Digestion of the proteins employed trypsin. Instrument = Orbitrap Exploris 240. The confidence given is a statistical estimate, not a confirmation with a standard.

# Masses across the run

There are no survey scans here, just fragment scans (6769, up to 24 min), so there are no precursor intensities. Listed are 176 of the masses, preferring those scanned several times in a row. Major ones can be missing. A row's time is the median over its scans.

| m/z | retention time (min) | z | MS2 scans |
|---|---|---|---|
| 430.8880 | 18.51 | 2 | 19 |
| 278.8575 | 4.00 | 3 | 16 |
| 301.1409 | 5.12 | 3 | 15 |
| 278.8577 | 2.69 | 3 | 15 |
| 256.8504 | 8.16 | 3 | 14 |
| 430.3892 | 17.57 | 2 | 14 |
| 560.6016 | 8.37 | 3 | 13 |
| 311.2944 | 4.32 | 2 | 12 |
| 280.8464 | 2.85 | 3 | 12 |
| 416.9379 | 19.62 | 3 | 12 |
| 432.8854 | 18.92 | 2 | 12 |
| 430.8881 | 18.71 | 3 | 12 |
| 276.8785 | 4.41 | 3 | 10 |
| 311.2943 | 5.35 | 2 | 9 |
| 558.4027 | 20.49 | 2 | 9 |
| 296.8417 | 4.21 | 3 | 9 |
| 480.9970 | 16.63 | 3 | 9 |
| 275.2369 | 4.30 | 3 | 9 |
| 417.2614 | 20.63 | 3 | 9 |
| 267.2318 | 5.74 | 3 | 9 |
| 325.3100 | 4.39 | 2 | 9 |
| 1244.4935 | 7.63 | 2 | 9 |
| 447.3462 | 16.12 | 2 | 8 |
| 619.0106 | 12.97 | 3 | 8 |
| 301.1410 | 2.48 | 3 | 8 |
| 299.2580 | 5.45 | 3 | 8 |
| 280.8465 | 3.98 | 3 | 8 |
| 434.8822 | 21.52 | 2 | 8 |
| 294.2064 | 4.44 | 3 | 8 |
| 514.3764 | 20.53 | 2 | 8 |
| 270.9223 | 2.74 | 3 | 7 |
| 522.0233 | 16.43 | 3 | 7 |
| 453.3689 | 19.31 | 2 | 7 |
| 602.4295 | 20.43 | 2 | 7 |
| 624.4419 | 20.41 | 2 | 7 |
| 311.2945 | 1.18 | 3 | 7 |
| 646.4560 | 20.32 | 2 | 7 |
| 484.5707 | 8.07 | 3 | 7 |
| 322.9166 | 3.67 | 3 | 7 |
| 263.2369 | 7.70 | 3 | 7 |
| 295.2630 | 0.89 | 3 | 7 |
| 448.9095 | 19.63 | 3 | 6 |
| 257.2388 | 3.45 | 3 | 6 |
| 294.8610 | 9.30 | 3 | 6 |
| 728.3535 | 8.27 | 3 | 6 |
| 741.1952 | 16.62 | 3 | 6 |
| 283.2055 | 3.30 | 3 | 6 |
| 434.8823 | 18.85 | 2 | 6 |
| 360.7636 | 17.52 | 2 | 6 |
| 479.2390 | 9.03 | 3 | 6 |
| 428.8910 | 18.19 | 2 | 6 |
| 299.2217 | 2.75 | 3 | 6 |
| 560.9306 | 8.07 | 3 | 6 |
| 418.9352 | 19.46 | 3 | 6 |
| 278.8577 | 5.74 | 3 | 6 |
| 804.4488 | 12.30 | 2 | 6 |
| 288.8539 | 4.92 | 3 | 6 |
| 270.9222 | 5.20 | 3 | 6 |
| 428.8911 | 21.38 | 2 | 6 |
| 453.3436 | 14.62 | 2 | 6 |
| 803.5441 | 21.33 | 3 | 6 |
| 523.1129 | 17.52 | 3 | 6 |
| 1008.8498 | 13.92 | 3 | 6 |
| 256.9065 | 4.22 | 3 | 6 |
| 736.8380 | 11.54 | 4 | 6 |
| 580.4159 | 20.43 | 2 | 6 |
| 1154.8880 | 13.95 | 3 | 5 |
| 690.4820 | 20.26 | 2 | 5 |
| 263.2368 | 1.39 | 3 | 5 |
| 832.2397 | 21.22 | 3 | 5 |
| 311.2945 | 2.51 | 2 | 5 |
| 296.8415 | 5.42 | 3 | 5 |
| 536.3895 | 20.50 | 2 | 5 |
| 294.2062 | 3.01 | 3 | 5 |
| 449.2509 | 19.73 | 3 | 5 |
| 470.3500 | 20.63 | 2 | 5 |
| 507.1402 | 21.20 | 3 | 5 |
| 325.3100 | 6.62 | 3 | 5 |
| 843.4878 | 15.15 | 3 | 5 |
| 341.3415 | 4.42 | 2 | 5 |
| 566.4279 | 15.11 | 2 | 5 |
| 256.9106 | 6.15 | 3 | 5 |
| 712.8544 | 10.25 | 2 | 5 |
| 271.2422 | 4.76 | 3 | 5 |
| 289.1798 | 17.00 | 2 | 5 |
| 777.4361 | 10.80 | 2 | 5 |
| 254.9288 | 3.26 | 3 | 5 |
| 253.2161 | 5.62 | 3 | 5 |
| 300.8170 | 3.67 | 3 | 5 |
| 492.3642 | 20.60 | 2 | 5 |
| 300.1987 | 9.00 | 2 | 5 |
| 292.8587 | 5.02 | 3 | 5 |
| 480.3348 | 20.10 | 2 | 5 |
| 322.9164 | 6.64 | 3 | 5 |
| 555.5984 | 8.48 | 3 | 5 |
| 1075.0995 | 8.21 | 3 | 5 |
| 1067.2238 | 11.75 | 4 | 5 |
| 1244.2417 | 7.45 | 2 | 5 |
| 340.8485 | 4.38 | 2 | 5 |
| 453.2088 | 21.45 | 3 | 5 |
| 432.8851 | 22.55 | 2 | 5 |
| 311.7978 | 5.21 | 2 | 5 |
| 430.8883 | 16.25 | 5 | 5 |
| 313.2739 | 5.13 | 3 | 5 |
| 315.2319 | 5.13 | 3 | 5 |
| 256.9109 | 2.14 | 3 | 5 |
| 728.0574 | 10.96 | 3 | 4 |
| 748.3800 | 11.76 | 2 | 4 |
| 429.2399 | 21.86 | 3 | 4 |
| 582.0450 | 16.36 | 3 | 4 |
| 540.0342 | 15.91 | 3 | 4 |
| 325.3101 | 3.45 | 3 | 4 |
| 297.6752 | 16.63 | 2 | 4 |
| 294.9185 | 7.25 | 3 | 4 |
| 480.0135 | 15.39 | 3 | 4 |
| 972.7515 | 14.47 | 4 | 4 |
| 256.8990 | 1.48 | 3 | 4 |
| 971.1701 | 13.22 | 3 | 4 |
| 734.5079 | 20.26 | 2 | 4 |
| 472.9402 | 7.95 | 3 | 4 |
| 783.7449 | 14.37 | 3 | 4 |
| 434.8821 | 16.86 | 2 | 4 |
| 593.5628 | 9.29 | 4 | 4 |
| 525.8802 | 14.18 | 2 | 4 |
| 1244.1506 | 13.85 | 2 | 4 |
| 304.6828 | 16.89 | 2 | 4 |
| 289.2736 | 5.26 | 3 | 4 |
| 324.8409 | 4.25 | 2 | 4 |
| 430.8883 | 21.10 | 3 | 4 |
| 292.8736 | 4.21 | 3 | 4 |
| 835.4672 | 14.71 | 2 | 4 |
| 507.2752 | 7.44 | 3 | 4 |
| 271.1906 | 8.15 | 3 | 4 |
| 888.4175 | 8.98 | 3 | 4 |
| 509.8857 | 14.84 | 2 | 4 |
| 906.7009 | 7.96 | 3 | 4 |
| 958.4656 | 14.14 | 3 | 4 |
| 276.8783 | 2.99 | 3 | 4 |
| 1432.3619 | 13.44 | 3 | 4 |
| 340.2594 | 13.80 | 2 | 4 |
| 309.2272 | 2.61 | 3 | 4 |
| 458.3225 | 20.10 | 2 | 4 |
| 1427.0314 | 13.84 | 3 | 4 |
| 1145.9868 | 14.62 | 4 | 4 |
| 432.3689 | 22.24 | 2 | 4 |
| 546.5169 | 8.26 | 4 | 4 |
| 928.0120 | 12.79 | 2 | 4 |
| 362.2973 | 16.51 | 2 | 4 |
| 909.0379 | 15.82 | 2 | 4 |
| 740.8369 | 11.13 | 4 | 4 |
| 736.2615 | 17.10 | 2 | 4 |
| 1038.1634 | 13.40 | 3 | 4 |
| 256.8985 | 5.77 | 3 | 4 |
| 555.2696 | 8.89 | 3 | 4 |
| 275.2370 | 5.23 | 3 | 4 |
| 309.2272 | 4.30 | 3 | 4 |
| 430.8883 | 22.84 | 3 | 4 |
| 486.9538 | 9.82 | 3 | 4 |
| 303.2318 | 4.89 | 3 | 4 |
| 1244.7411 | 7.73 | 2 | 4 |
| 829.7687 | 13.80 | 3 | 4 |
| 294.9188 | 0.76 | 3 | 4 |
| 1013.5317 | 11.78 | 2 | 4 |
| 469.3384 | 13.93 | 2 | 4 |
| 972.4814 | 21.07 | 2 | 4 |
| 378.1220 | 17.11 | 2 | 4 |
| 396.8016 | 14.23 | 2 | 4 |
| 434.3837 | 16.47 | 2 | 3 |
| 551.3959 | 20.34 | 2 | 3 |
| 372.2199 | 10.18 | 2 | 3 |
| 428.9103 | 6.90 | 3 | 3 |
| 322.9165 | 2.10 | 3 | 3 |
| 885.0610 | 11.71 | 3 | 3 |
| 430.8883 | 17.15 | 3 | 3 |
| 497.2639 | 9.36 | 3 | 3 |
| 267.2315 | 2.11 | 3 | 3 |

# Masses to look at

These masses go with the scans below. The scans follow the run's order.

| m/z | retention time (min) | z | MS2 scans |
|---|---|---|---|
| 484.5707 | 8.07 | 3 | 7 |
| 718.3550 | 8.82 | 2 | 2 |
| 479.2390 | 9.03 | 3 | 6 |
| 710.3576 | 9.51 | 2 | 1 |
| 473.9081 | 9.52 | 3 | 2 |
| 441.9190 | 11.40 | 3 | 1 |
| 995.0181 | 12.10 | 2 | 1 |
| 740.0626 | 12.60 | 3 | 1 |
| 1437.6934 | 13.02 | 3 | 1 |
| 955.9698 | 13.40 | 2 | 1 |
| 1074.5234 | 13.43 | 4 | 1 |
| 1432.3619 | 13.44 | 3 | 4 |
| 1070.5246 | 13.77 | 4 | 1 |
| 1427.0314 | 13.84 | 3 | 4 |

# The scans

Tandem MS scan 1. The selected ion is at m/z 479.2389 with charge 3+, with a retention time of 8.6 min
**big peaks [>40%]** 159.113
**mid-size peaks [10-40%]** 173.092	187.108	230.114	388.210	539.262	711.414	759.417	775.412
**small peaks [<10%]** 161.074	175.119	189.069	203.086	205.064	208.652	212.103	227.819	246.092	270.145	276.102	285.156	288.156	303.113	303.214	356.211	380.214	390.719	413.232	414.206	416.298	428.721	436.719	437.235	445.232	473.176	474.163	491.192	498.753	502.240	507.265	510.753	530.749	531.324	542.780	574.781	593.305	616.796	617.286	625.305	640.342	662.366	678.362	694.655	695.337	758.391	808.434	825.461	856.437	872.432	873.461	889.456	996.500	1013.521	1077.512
Ranking:
1) SVTAGMNPM[Oxidation]DLKR, probability 90%
2) SVTAGM[Oxidation]NPMDLKR, probability 10%
Positional isomers that this scan does not fully resolve.
Fragment matches (first sequence):
175.119,y1 +R
303.214,y2 +K
416.298,y3 +L
208.652,y3++
531.324,y4 +D
678.362,y5 +M[Oxidation]
775.412,y6 +P
388.210,y6++
889.456,y7 +N
445.232,y7++
510.753,y8++ +M
1077.512,y9 +G
539.262,y9++
574.781,y10++ +A
625.305,y11++ +T
187.108,b2 +SV
288.156,b3 +T
711.414,y6-CH4SO
758.391,y6-NH3
356.211,y6-CH4SO++
825.461,y7-CH4SO
872.432,y7-NH3
413.232,y7-CH4SO++
436.719,y7-NH3++
502.240,y8-NH3++
1013.521,y9-CH4SO
507.265,y9-CH4SO++
530.749,y9-NH3++
542.780,y10-CH4SO++
593.305,y11-CH4SO++
616.796,y11-NH3++
270.145,b3-H2O
159.113,a2
161.074,int GM-CO
173.092,int TA
189.069,int GM
212.103,int NP
230.114,int TAG
246.092,int MN
303.113,int GMN
474.163,int NPM[Oxidation]D

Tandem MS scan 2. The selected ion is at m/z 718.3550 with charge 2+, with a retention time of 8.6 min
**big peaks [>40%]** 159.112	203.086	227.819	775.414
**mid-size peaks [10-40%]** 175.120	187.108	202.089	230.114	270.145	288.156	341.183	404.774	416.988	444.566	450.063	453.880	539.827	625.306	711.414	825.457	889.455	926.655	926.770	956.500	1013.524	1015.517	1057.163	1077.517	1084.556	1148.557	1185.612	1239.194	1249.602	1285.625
Same neutral mass as scan 1, in a different charge state and at about the same time. Shared peaks include scan 1's b2, b3, y1, y6, y7, y9 and y11++.
Ranking:
1) SVTAGMNPM[Oxidation]DLKR, probability 99%
Fragment matches:
175.120,y1 +R
775.414,y6
889.455,y7 +N
1077.517,y9 +GM
1148.557,y10 +A
1249.602,y11 +T
625.306,y11++
187.108,b2 +SV
288.156,b3 +T
711.414,y6-CH4SO
825.457,y7-CH4SO
956.500,y8-CH4SO
1013.524,y9-CH4SO
1084.556,y10-CH4SO
1185.612,y11-CH4SO
270.145,b3-H2O
341.183,b4-H2O
159.112,a2
230.114,int TAG

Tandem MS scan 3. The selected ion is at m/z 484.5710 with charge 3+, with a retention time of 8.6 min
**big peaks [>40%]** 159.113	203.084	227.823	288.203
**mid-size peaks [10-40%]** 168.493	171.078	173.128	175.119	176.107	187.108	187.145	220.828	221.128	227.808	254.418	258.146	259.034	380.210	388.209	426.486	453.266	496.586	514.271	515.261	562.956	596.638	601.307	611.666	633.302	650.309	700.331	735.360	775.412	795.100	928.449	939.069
Relative to scan 2, this peptide measures about 16.00 Da heavier. Recurring here: that scan's b2, y1 and y6. Moved by the same mass, divided by the ion's charge: scan 2's y11++ to 633.302.
Ranking:
1) SVTAGM[Oxidation]NPM[Oxidation]DLKR, probability 90%
Fragment matches:
175.119,y1 +R
775.412,y6
388.209,y6++
633.302,y11++
187.108,b2 +SV
601.307,y11-CH4SO++
159.113,a2

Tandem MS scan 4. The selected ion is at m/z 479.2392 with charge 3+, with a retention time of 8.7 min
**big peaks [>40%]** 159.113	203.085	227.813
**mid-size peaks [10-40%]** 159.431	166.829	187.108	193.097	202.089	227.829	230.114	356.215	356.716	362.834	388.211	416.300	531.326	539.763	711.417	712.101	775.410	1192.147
The same precursor as scan 1 and at about the same time. Recurring here: that scan's b2, y3, y4, y6 and y6++.
Ranking:
1) SVTAGMNPM[Oxidation]DLKR, probability 90%
Fragment matches:
416.300,y3 +LKR
531.326,y4 +D
775.410,y6 +PM[Oxidation]
388.211,y6++
187.108,b2 +SV
711.417,y6-CH4SO
159.113,a2
230.114,int TAG

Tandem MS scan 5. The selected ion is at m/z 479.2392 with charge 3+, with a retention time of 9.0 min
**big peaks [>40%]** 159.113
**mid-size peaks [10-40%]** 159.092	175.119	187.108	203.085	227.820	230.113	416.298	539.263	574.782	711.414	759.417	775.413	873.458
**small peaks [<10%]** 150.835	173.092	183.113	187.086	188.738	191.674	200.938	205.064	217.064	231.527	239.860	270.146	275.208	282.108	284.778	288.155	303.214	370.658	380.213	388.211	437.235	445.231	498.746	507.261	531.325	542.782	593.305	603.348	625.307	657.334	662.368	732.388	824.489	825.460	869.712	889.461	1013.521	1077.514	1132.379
Same precursor as scan 4 and at about the same time. A modification may sit on another residue here, which would move the fragments between the two sites. Recurring here: scan 4's b2, y3 and y4.
Ranking:
1) SVTAGM[Oxidation]NPMDLKR, probability 95%
Fragment matches:
175.119,y1 +R
303.214,y2 +K
416.298,y3 +L
531.325,y4 +D
662.368,y5 +M
759.417,y6 +P
380.213,y6++
873.458,y7 +N
437.235,y7++
1077.514,y9 +GM[Oxidation]
539.263,y9++
574.782,y10++ +A
625.307,y11++ +T
187.108,b2 +SV
288.155,b3 +T
1013.521,y9-CH4SO
507.261,y9-CH4SO++
542.782,y10-CH4SO++
593.305,y11-CH4SO++
270.146,b3-H2O
159.113,a2
173.092,int TA
205.064,int GM[Oxidation]
230.113,int TAG

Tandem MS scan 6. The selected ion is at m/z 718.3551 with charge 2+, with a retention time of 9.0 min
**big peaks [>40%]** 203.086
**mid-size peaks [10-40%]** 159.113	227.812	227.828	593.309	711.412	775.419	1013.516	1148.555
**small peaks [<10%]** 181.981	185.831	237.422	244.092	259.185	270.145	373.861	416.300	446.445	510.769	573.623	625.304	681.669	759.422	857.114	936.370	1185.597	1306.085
Same precursor as scan 2 and at about the same time. Shared peaks include scan 2's y6, y10 and y11++.
Ranking:
1) SVTAGMNPM[Oxidation]DLKR, probability 50%
2) SVTAGM[Oxidation]NPMDLKR, probability 40%
Positional isomers that this scan does not fully resolve.
Fragment matches (first sequence):
416.300,y3 +LKR
775.419,y6 +PM[Oxidation]D
1148.555,y10
625.304,y11++ +T
711.412,y6-CH4SO
1013.516,y9-CH4SO
1185.597,y11-CH4SO
593.309,y11-CH4SO++
270.145,b3-H2O
159.113,a2

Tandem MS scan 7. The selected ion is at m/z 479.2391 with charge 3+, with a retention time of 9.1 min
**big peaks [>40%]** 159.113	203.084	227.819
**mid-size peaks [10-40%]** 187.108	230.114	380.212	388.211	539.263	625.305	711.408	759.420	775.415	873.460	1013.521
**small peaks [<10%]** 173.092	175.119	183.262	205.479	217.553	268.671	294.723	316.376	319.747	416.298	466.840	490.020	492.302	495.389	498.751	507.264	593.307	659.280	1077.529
The same neutral mass as scan 2, at another charge and at about the same time. A modification may sit on another residue here, which would move the fragments between the two sites. Shared peaks include that scan's b2, y1, y9 and y11++.
Ranking:
1) SVTAGM[Oxidation]NPMDLKR, probability 95%
Fragment matches:
175.119,y1 +R
416.298,y3 +LK
759.420,y6 +PMD
380.212,y6++
873.460,y7 +N
1077.529,y9 +GM[Oxidation]
539.263,y9++
625.305,y11++ +TA
187.108,b2 +SV
1013.521,y9-CH4SO
507.264,y9-CH4SO++
593.307,y11-CH4SO++
659.280,b7-H2O
159.113,a2
173.092,int TA
230.114,int TAG

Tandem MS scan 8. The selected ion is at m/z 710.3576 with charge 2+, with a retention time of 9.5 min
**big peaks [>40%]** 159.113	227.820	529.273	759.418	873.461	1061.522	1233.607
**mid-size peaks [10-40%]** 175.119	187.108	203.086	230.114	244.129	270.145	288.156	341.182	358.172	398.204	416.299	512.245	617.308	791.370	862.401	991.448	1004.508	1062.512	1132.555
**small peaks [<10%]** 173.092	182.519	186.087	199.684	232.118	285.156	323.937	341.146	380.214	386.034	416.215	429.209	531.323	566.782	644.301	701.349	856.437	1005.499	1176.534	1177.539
Compared with scan 1, this peptide measures about 15.99 Da lighter. Shared peaks include scan 1's b2, b3, y1, y3 and y4. Moved by the same mass, divided by the ion's charge: that scan's y6 to 759.418, y6++ to 380.214, y7 to 873.461, y9 to 1061.522, y10++ to 566.782.
Ranking:
1) SVTAGMNPMDLKR, probability 99%
Fragment matches:
175.119,y1 +R
416.299,y3 +LK
531.323,y4 +D
759.418,y6 +PM
380.214,y6++
873.461,y7 +N
1004.508,y8 +M
1061.522,y9 +G
1132.555,y10 +A
566.782,y10++
1233.607,y11 +T
617.308,y11++
187.108,b2 +SV
288.156,b3 +T
416.215,b5 +AG
856.437,y7-NH3
270.145,b3-H2O
341.182,b4-H2O
398.204,b5-H2O
159.113,a2
701.349,precursor-H2O++
173.092,int TA
230.114,int TAG

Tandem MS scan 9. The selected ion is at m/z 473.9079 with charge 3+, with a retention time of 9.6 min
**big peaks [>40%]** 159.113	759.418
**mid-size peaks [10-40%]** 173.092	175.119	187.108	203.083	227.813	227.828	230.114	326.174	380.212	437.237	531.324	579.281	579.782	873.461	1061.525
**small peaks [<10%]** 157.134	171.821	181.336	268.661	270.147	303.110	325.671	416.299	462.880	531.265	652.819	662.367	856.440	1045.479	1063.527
The same neutral mass as scan 8, at another charge and at about the same time. Recurring here: that scan's b2, y1, y3, y4, y6, y6++, y7 and y9.
Ranking:
1) SVTAGMNPMDLKR, probability 99%
Fragment matches:
175.119,y1 +R
416.299,y3 +LK
531.324,y4 +D
662.367,y5 +M
759.418,y6 +P
380.212,y6++
873.461,y7 +N
437.237,y7++
1061.525,y9 +GM
531.265,y9++
187.108,b2 +SV
856.440,y7-NH3
270.147,b3-H2O
159.113,a2
173.092,int TA
230.114,int TAG
303.110,int GMN

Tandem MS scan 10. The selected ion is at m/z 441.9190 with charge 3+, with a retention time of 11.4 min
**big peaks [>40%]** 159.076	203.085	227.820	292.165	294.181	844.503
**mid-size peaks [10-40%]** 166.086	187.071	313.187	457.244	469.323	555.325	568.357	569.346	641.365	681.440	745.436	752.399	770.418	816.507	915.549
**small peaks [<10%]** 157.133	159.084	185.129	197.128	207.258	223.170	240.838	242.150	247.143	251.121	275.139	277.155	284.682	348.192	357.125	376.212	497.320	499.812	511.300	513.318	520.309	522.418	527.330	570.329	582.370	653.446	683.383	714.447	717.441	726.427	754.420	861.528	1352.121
Ranking:
1) DAVRLQALYKF, probability 99%
Fragment matches:
166.086,y1 +F
294.181,y2 +K
457.244,y3 +Y
570.329,y4 +L
641.365,y5 +A
569.346,y9++
187.071,b2 +DA
555.325,b5 +VRL
683.383,b6 +Q
754.420,b7 +A
277.155,y2-NH3
752.399,y6-NH3
511.300,y8-NH3++
159.076,a2
527.330,a5
726.427,a7
313.187,int LQA
348.192,int ALY
497.320,int VRLQ

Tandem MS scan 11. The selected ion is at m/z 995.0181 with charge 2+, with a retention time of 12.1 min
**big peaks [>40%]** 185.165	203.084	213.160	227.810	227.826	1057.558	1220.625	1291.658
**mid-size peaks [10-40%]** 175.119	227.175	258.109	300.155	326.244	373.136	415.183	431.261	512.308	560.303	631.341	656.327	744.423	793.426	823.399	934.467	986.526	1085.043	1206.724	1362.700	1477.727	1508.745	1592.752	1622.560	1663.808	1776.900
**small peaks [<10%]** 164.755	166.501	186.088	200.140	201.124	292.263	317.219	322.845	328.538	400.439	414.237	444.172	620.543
Ranking:
1) VLLADDAAYANQLAENVAK, probability 99%
Fragment matches:
317.219,y3 +VAK
431.261,y4 +N
560.303,y5 +E
631.341,y6 +A
744.423,y7 +L
986.526,y9 +NQ
1057.558,y10 +A
1220.625,y11 +Y
1291.658,y12 +A
1362.700,y13 +A
1477.727,y14 +D
1592.752,y15 +D
213.160,b2 +VL
326.244,b3 +L
512.308,b5 +AD
200.140,y2-H2O
201.124,y2-NH3
414.237,y4-NH3
823.399,y16-H2O++
185.165,a2
186.088,int AN
227.175,int LL
258.109,int DAA
300.155,int LAD
373.136,int ADDA
415.183,int LADD

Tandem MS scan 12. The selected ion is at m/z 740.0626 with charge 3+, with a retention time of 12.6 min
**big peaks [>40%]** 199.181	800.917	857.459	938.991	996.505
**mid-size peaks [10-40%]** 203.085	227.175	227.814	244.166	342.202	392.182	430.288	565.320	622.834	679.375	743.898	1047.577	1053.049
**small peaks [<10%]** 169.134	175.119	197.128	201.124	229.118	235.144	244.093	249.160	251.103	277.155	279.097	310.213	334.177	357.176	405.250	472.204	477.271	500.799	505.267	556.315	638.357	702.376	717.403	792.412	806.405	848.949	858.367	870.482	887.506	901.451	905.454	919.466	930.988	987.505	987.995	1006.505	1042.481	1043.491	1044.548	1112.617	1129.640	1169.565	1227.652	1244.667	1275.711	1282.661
Ranking:
1) ILDYINEIDEIGIATDRVR, probability 99%
Fragment matches:
175.119,y1 +R
430.288,y3 +RV
717.403,y6 +ATD
887.506,y8 +GI
500.799,y9++ +I
1129.640,y10 +E
565.320,y10++
1244.667,y11 +D
622.834,y11++
679.375,y12++ +I
743.898,y13++ +E
800.917,y14++ +N
857.459,y15++ +I
938.991,y16++ +Y
996.505,y17++ +D
1053.049,y18++ +L
227.175,b2 +IL
342.202,b3 +D
505.267,b4 +Y
870.482,y8-NH3
556.315,y10-H2O++
792.412,y14-NH3++
848.949,y15-NH3++
987.505,y17-H2O++
987.995,y17-NH3++
199.181,a2
477.271,a4
201.124,int LD-CO
229.118,int LD
244.093,int NE
249.160,int YI-CO
251.103,int DY-CO
277.155,int YI
279.097,int DY
357.176,int INE
392.182,int LDY
472.204,int NEID

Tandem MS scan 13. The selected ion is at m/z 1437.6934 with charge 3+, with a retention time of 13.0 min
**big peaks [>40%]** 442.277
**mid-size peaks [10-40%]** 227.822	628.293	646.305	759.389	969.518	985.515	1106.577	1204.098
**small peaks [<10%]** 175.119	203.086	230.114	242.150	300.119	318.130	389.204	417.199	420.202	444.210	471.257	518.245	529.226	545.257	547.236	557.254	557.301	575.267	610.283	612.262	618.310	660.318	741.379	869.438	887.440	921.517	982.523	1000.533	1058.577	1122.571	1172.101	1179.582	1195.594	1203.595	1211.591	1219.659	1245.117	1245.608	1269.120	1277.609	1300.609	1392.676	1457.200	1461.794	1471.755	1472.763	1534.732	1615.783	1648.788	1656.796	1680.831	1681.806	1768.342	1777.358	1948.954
Ranking:
1) TTDVTGAIQLQDGVEM[Oxidation]VMPGDNVEM[Oxidation]SVELIHPIAMDPGLR, probability 45%
2) TTDVTGAIQLQDGVEM[Oxidation]VM[Oxidation]PGDNVEMSVELIHPIAMDPGLR, probability 30%
3) TTDVTGAIQLQDGVEMVM[Oxidation]PGDNVEM[Oxidation]SVELIHPIAMDPGLR, probability 10%
Positional isomers that this scan does not fully resolve.
Fragment matches (first sequence):
175.119,y1 +R
442.277,y4 +PGL
557.301,y5 +D
969.518,y9
1106.577,y10 +H
1219.659,y11 +I
1461.794,y13 +EL
1203.595,y22++
1269.120,y23++ +M
1534.732,y28++
318.130,b3 +TTD
417.199,b4 +V
518.245,b5 +T
575.267,b6 +G
646.305,b7 +A
759.389,b8 +I
887.440,b9 +Q
1000.533,b10 +L
300.119,b3-H2O
557.254,b6-H2O
628.293,b7-H2O
741.379,b8-H2O
869.438,b9-H2O
982.523,b10-H2O
1768.342,b33-NH3++
389.204,a4
618.310,a7
203.086,int AM
230.114,int TGA
242.150,int IQ
612.262,int PGDNVE
1204.098,y22++ M+1

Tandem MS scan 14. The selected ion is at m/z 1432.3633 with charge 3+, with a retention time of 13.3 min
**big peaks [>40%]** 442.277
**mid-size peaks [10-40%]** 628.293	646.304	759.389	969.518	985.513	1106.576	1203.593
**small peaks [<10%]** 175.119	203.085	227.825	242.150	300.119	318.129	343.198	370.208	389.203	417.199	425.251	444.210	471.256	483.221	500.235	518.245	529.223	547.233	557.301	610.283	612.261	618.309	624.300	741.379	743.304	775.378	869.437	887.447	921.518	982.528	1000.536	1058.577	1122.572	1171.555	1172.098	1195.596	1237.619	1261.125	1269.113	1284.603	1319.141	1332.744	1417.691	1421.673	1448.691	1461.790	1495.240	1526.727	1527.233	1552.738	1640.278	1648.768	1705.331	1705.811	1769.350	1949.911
Ranking:
1) TTDVTGAIQLQDGVEMVMPGDNVEM[Oxidation]SVELIHPIAMDPGLR, probability 45%
2) TTDVTGAIQLQDGVEMVM[Oxidation]PGDNVEMSVELIHPIAMDPGLR, probability 30%
3) TTDVTGAIQLQDGVEMVMPGDNVEMSVELIHPIAM[Oxidation]DPGLR, probability 10%
4) TTDVTGAIQLQDGVEM[Oxidation]VMPGDNVEMSVELIHPIAMDPGLR, probability 5%
Positional isomers that this scan does not fully resolve.
Fragment matches (first sequence):
175.119,y1 +R
442.277,y4 +PGL
557.301,y5 +D
969.518,y9
1106.576,y10 +H
1332.744,y12 +LI
1461.790,y13 +E
1203.593,y22++
1269.113,y23++ +M
1448.691,y26++ +EMV
1526.727,y28++ +GV
318.129,b3 +TTD
417.199,b4 +V
518.245,b5 +T
646.304,b7 +GA
759.389,b8 +I
887.447,b9 +Q
1000.536,b10 +L
425.251,y4-NH3
300.119,b3-H2O
500.235,b5-H2O
628.293,b7-H2O
741.379,b8-H2O
869.437,b9-H2O
982.528,b10-H2O
389.203,a4
618.309,a7
203.085,int AM
242.150,int IQ
343.198,int TGAI
370.208,int QLQ
483.221,int PGDNV
612.261,int PGDNVE
1527.233,y28++ M+1

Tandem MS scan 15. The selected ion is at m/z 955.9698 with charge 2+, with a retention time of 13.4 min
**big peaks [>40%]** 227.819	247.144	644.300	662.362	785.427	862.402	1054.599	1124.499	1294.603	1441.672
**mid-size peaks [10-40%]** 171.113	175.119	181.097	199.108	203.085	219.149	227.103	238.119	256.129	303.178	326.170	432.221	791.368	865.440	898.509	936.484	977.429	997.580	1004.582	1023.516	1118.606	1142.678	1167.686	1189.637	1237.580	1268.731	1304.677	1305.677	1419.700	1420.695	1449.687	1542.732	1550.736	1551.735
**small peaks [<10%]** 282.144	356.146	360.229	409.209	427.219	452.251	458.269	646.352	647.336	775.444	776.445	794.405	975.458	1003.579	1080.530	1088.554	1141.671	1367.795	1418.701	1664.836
Ranking:
1) LGPTTFGIFDAFPDEAGR, probability 99%
Fragment matches:
175.119,y1 +R
303.178,y3 +AG
432.221,y4 +E
644.300,y6 +PD
791.368,y7 +F
862.402,y8 +A
977.429,y9 +D
1124.499,y10 +F
1237.580,y11 +I
1294.603,y12 +G
1441.672,y13 +F
1542.732,y14 +T
171.113,b2 +LG
452.251,b5-H2O
238.119,int GPT-H2O
256.129,int GPT

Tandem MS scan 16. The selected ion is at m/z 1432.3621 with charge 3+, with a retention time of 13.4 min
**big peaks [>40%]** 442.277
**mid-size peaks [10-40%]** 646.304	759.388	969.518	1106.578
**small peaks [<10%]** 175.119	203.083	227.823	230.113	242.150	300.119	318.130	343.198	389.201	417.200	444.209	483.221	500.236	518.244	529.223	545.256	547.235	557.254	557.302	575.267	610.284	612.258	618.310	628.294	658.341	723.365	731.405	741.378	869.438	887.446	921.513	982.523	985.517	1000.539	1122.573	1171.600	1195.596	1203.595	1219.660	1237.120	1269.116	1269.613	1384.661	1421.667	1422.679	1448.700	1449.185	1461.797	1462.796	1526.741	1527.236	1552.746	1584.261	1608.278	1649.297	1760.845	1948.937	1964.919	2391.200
Ranking:
1) TTDVTGAIQLQDGVEMVMPGDNVEM[Oxidation]SVELIHPIAMDPGLR, probability 50%
2) TTDVTGAIQLQDGVEMVM[Oxidation]PGDNVEMSVELIHPIAMDPGLR, probability 40%
Positional isomers that this scan does not fully resolve.
Fragment matches (first sequence):
175.119,y1 +R
442.277,y4 +PGL
557.302,y5 +D
969.518,y9
1106.578,y10 +H
1219.660,y11 +I
1461.797,y13 +EL
731.405,y13++
1203.595,y22++
1269.116,y23++ +M
1448.700,y26++ +EMV
1526.741,y28++ +GV
1584.261,y29++ +D
318.130,b3 +TTD
417.200,b4 +V
518.244,b5 +T
575.267,b6 +G
646.304,b7 +A
759.388,b8 +I
887.446,b9 +Q
1000.539,b10 +L
1171.600,y22-CH4SO++
1237.120,y23-CH4SO++
300.119,b3-H2O
500.236,b5-H2O
557.254,b6-H2O
628.294,b7-H2O
741.378,b8-H2O
869.438,b9-H2O
982.523,b10-H2O
389.201,a4
618.310,a7
203.083,int AM
230.113,int TGA
242.150,int IQ
343.198,int TGAI
483.221,int PGDNV
612.258,int PGDNVE
1269.613,y23++ M+1
1462.796,y13 M+1
1527.236,y28++ M+1

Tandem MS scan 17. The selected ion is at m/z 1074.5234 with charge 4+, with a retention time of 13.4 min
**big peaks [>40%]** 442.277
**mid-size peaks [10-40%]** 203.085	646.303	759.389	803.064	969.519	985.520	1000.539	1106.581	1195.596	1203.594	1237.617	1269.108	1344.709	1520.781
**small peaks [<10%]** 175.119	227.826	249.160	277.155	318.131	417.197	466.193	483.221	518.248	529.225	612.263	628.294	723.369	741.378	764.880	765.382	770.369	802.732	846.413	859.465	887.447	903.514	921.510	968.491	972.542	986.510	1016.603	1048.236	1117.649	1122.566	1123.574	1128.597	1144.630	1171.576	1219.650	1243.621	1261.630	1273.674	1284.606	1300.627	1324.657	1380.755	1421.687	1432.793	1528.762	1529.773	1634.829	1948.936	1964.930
Ranking:
1) TTDVTGAIQLQDGVEMVMPGDNVEM[Oxidation]SVELIHPIAMDPGLR, probability 45%
2) TTDVTGAIQLQDGVEMVM[Oxidation]PGDNVEMSVELIHPIAMDPGLR, probability 30%
3) TTDVTGAIQLQDGVEMVMPGDNVEMSVELIHPIAM[Oxidation]DPGLR, probability 10%
Positional isomers that this scan does not fully resolve.
Fragment matches (first sequence):
175.119,y1 +R
442.277,y4 +PGL
969.519,y9
1106.581,y10 +H
1219.650,y11 +I
770.369,y21+++
1203.594,y22++ +P
802.732,y22+++
1269.108,y23++ +M
846.413,y23+++
318.131,b3 +TTD
417.197,b4 +V
518.248,b5 +T
646.303,b7 +GA
759.389,b8 +I
887.447,b9 +Q
1000.539,b10 +L
1128.597,b11 +Q
1243.621,b12 +D
1300.627,b13 +G
1528.762,b15 +VE
628.294,b7-H2O
741.378,b8-H2O
972.542,a10
203.085,int AM
483.221,int PGDNV
612.263,int PGDNVE
803.064,y22+++ M+1
1529.773,b15 M+1

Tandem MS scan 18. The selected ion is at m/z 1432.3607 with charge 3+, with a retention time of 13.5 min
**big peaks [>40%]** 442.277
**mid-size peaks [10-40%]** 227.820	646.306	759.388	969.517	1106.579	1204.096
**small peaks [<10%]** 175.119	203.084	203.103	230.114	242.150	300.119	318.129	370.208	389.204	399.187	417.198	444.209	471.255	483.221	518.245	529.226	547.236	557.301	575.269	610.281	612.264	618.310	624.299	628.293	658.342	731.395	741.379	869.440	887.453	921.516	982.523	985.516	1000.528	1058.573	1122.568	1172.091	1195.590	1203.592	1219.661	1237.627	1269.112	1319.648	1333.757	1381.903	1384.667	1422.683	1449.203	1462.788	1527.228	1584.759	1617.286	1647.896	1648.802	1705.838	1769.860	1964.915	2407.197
Ranking:
1) TTDVTGAIQLQDGVEMVMPGDNVEM[Oxidation]SVELIHPIAMDPGLR, probability 60%
2) TTDVTGAIQLQDGVEMVM[Oxidation]PGDNVEMSVELIHPIAMDPGLR, probability 25%
Positional isomers that this scan does not fully resolve.
Fragment matches (first sequence):
175.119,y1 +R
442.277,y4 +PGL
557.301,y5 +D
969.517,y9
1106.579,y10 +H
1219.661,y11 +I
731.395,y13++ +EL
1647.896,y15 +SV
1203.592,y22++
1269.112,y23++ +M
203.103,b2 +TT
318.129,b3 +D
417.198,b4 +V
518.245,b5 +T
575.269,b6 +G
646.306,b7 +A
759.388,b8 +I
887.453,b9 +Q
1000.528,b10 +L
300.119,b3-H2O
399.187,b4-H2O
628.293,b7-H2O
741.379,b8-H2O
869.440,b9-H2O
982.523,b10-H2O
389.204,a4
618.310,a7
203.084,int AM
230.114,int TGA
242.150,int IQ
370.208,int QLQ
483.221,int PGDNV
612.264,int PGDNVE
1204.096,y22++ M+1

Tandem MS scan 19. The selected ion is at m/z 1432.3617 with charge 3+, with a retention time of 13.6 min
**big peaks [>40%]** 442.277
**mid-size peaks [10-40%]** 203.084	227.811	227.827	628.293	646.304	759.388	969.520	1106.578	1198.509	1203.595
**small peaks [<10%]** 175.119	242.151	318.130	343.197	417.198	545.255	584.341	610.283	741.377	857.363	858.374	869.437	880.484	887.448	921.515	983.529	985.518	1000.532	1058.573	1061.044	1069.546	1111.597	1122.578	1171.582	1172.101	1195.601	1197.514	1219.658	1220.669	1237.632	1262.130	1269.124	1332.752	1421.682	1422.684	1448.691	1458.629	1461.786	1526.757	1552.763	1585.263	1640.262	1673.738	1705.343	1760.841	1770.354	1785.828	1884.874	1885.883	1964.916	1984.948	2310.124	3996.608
Ranking:
1) TTDVTGAIQLQDGVEMVM[Oxidation]PGDNVEMSVELIHPIAMDPGLR, probability 65%
2) TTDVTGAIQLQDGVEMVMPGDNVEM[Oxidation]SVELIHPIAMDPGLR, probability 15%
3) TTDVTGAIQLQDGVEM[Oxidation]VMPGDNVEMSVELIHPIAMDPGLR, probability 5%
Positional isomers that this scan does not fully resolve.
Fragment matches (first sequence):
175.119,y1 +R
442.277,y4 +PGL
969.520,y9
1106.578,y10 +H
1219.658,y11 +I
1332.752,y12 +L
1461.786,y13 +E
1061.044,y19++
1195.601,y22++ +PGD
1269.124,y23++ +M[Oxidation]
1448.691,y26++ +EMV
318.130,b3 +TTD
417.198,b4 +V
646.304,b7 +TGA
759.388,b8 +I
887.448,b9 +Q
1000.532,b10 +L
628.293,b7-H2O
741.377,b8-H2O
869.437,b9-H2O
1984.948,b19-H2O
203.084,int AM
242.151,int IQ
343.197,int TGAI
1220.669,y11 M+1

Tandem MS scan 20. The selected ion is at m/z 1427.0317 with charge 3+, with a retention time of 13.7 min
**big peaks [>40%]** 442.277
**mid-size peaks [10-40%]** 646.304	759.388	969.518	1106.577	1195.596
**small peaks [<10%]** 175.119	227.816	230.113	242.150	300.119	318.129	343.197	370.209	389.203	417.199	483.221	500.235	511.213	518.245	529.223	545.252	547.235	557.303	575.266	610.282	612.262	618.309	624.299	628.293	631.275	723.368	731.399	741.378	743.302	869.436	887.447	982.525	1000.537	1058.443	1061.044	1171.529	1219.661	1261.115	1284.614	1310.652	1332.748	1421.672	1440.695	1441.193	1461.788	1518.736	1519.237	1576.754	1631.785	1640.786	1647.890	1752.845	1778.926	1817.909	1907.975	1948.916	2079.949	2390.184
Ranking:
1) TTDVTGAIQLQDGVEMVMPGDNVEMSVELIHPIAMDPGLR, probability 99%
Fragment matches:
175.119,y1 +R
442.277,y4 +PGL
557.303,y5 +D
969.518,y9
1106.577,y10 +H
1219.661,y11 +I
1332.748,y12 +L
1461.788,y13 +E
731.399,y13++
1647.890,y15 +SV
1778.926,y16 +M
1907.975,y17 +E
1061.044,y19++ +NV
2390.184,y22 +PGD
1195.596,y22++
1261.115,y23++ +M
1310.652,y24++ +V
1440.695,y26++ +EM
1518.736,y28++ +GV
318.129,b3 +TTD
417.199,b4 +V
518.245,b5 +T
575.266,b6 +G
646.304,b7 +A
759.388,b8 +I
887.447,b9 +Q
1000.537,b10 +L
300.119,b3-H2O
500.235,b5-H2O
628.293,b7-H2O
741.378,b8-H2O
869.436,b9-H2O
982.525,b10-H2O
389.203,a4
618.309,a7
230.113,int TGA
242.150,int IQ
343.197,int TGAI
370.209,int QLQ
483.221,int PGDNV
612.262,int PGDNVE
1441.193,y26++ M+1
1519.237,y28++ M+1

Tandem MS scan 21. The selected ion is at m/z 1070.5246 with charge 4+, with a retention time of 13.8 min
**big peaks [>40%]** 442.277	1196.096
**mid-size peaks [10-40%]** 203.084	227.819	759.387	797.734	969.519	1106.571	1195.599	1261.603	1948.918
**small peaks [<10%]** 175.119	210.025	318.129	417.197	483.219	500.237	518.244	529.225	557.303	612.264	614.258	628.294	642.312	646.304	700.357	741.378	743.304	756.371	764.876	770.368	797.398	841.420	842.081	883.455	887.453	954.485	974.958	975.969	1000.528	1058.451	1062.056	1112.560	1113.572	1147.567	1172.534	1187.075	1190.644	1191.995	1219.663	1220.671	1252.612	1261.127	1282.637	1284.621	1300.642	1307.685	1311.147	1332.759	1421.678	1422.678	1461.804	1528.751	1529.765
Same neutral mass as scan 20, in a different charge state and at about the same time. Shared peaks include scan 20's y5, y9, y10, y11, y12, y13, y22++ and y23++.
Ranking:
1) TTDVTGAIQLQDGVEMVMPGDNVEMSVELIHPIAMDPGLR, probability 99%
Fragment matches:
175.119,y1 +R
442.277,y4 +PGL
557.303,y5 +D
969.519,y9
1106.571,y10 +H
1219.663,y11 +I
1332.759,y12 +L
1461.804,y13 +E
954.485,y17++
1195.599,y22++
797.398,y22+++
1261.127,y23++ +M
318.129,b3 +TTD
417.197,b4 +V
518.244,b5 +T
646.304,b7 +GA
759.387,b8 +I
887.453,b9 +Q
1000.528,b10 +L
1300.642,b13 +QDG
1528.751,b15 +VE
1187.075,y22-NH3++
1252.612,y23-NH3++
500.237,b5-H2O
628.294,b7-H2O
741.378,b8-H2O
1282.637,b13-H2O
203.084,int AM
483.219,int PGDNV
612.264,int PGDNVE
797.734,y22+++ M+1
1196.096,y22++ M+1
1220.671,y11 M+1
1529.765,b15 M+1

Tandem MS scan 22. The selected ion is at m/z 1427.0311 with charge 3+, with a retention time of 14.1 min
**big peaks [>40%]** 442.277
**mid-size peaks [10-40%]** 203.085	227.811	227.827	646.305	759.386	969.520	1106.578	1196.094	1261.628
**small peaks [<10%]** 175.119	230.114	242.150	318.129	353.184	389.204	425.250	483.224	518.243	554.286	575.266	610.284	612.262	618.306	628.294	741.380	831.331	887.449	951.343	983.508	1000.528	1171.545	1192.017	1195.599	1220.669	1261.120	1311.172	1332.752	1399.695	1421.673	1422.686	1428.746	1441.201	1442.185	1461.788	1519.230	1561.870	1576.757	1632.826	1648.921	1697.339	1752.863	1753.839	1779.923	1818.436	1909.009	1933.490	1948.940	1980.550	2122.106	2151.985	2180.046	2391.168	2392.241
Same precursor as scan 20 and at about the same time. The peaks in common include that scan's y1, y4, y9, y10, y12, y13, y22++ and y23++.
Ranking:
1) TTDVTGAIQLQDGVEMVMPGDNVEMSVELIHPIAMDPGLR, probability 90%
Fragment matches:
175.119,y1 +R
442.277,y4 +PGL
969.520,y9
1106.578,y10 +H
1332.752,y12 +LI
1461.788,y13 +E
1195.599,y22++
1261.120,y23++ +M
318.129,b3 +TTD
518.243,b5 +VT
575.266,b6 +G
646.305,b7 +A
759.386,b8 +I
887.449,b9 +Q
1000.528,b10 +L
1399.695,b14
425.250,y4-NH3
628.294,b7-H2O
741.380,b8-H2O
983.508,b10-NH3
618.306,a7
203.085,int AM
230.114,int TGA
242.150,int IQ
612.262,int PGDNVE
1196.094,y22++ M+1

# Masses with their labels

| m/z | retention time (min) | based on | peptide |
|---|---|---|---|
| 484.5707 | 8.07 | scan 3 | SVTAGM[Oxidation]NPM[Oxidation]DLKR |
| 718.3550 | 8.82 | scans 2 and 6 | SVTAGMNPM[Oxidation]DLKR |
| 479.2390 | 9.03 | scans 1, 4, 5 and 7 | SVTAGM[Oxidation]NPMDLKR |
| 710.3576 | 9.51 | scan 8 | SVTAGMNPMDLKR |
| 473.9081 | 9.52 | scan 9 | SVTAGMNPMDLKR |
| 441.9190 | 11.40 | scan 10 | DAVRLQALYKF |
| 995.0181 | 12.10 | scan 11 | VLLADDAAYANQLAENVAK |
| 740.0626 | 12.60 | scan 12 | ILDYINEIDEIGIATDRVR |
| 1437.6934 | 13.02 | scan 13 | TTDVTGAIQLQDGVEM[Oxidation]VMPGDNVEM[Oxidation]SVELIHPIAMDPGLR (site uncertain) |
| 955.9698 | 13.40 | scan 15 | LGPTTFGIFDAFPDEAGR |
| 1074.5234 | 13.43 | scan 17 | TTDVTGAIQLQDGVEMVMPGDNVEM[Oxidation]SVELIHPIAMDPGLR (site uncertain) |
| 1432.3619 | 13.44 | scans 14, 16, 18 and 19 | TTDVTGAIQLQDGVEMVM[Oxidation]PGDNVEMSVELIHPIAMDPGLR (site uncertain) |
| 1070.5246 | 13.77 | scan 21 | TTDVTGAIQLQDGVEMVMPGDNVEMSVELIHPIAMDPGLR |
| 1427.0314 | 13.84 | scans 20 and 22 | TTDVTGAIQLQDGVEMVMPGDNVEMSVELIHPIAMDPGLR |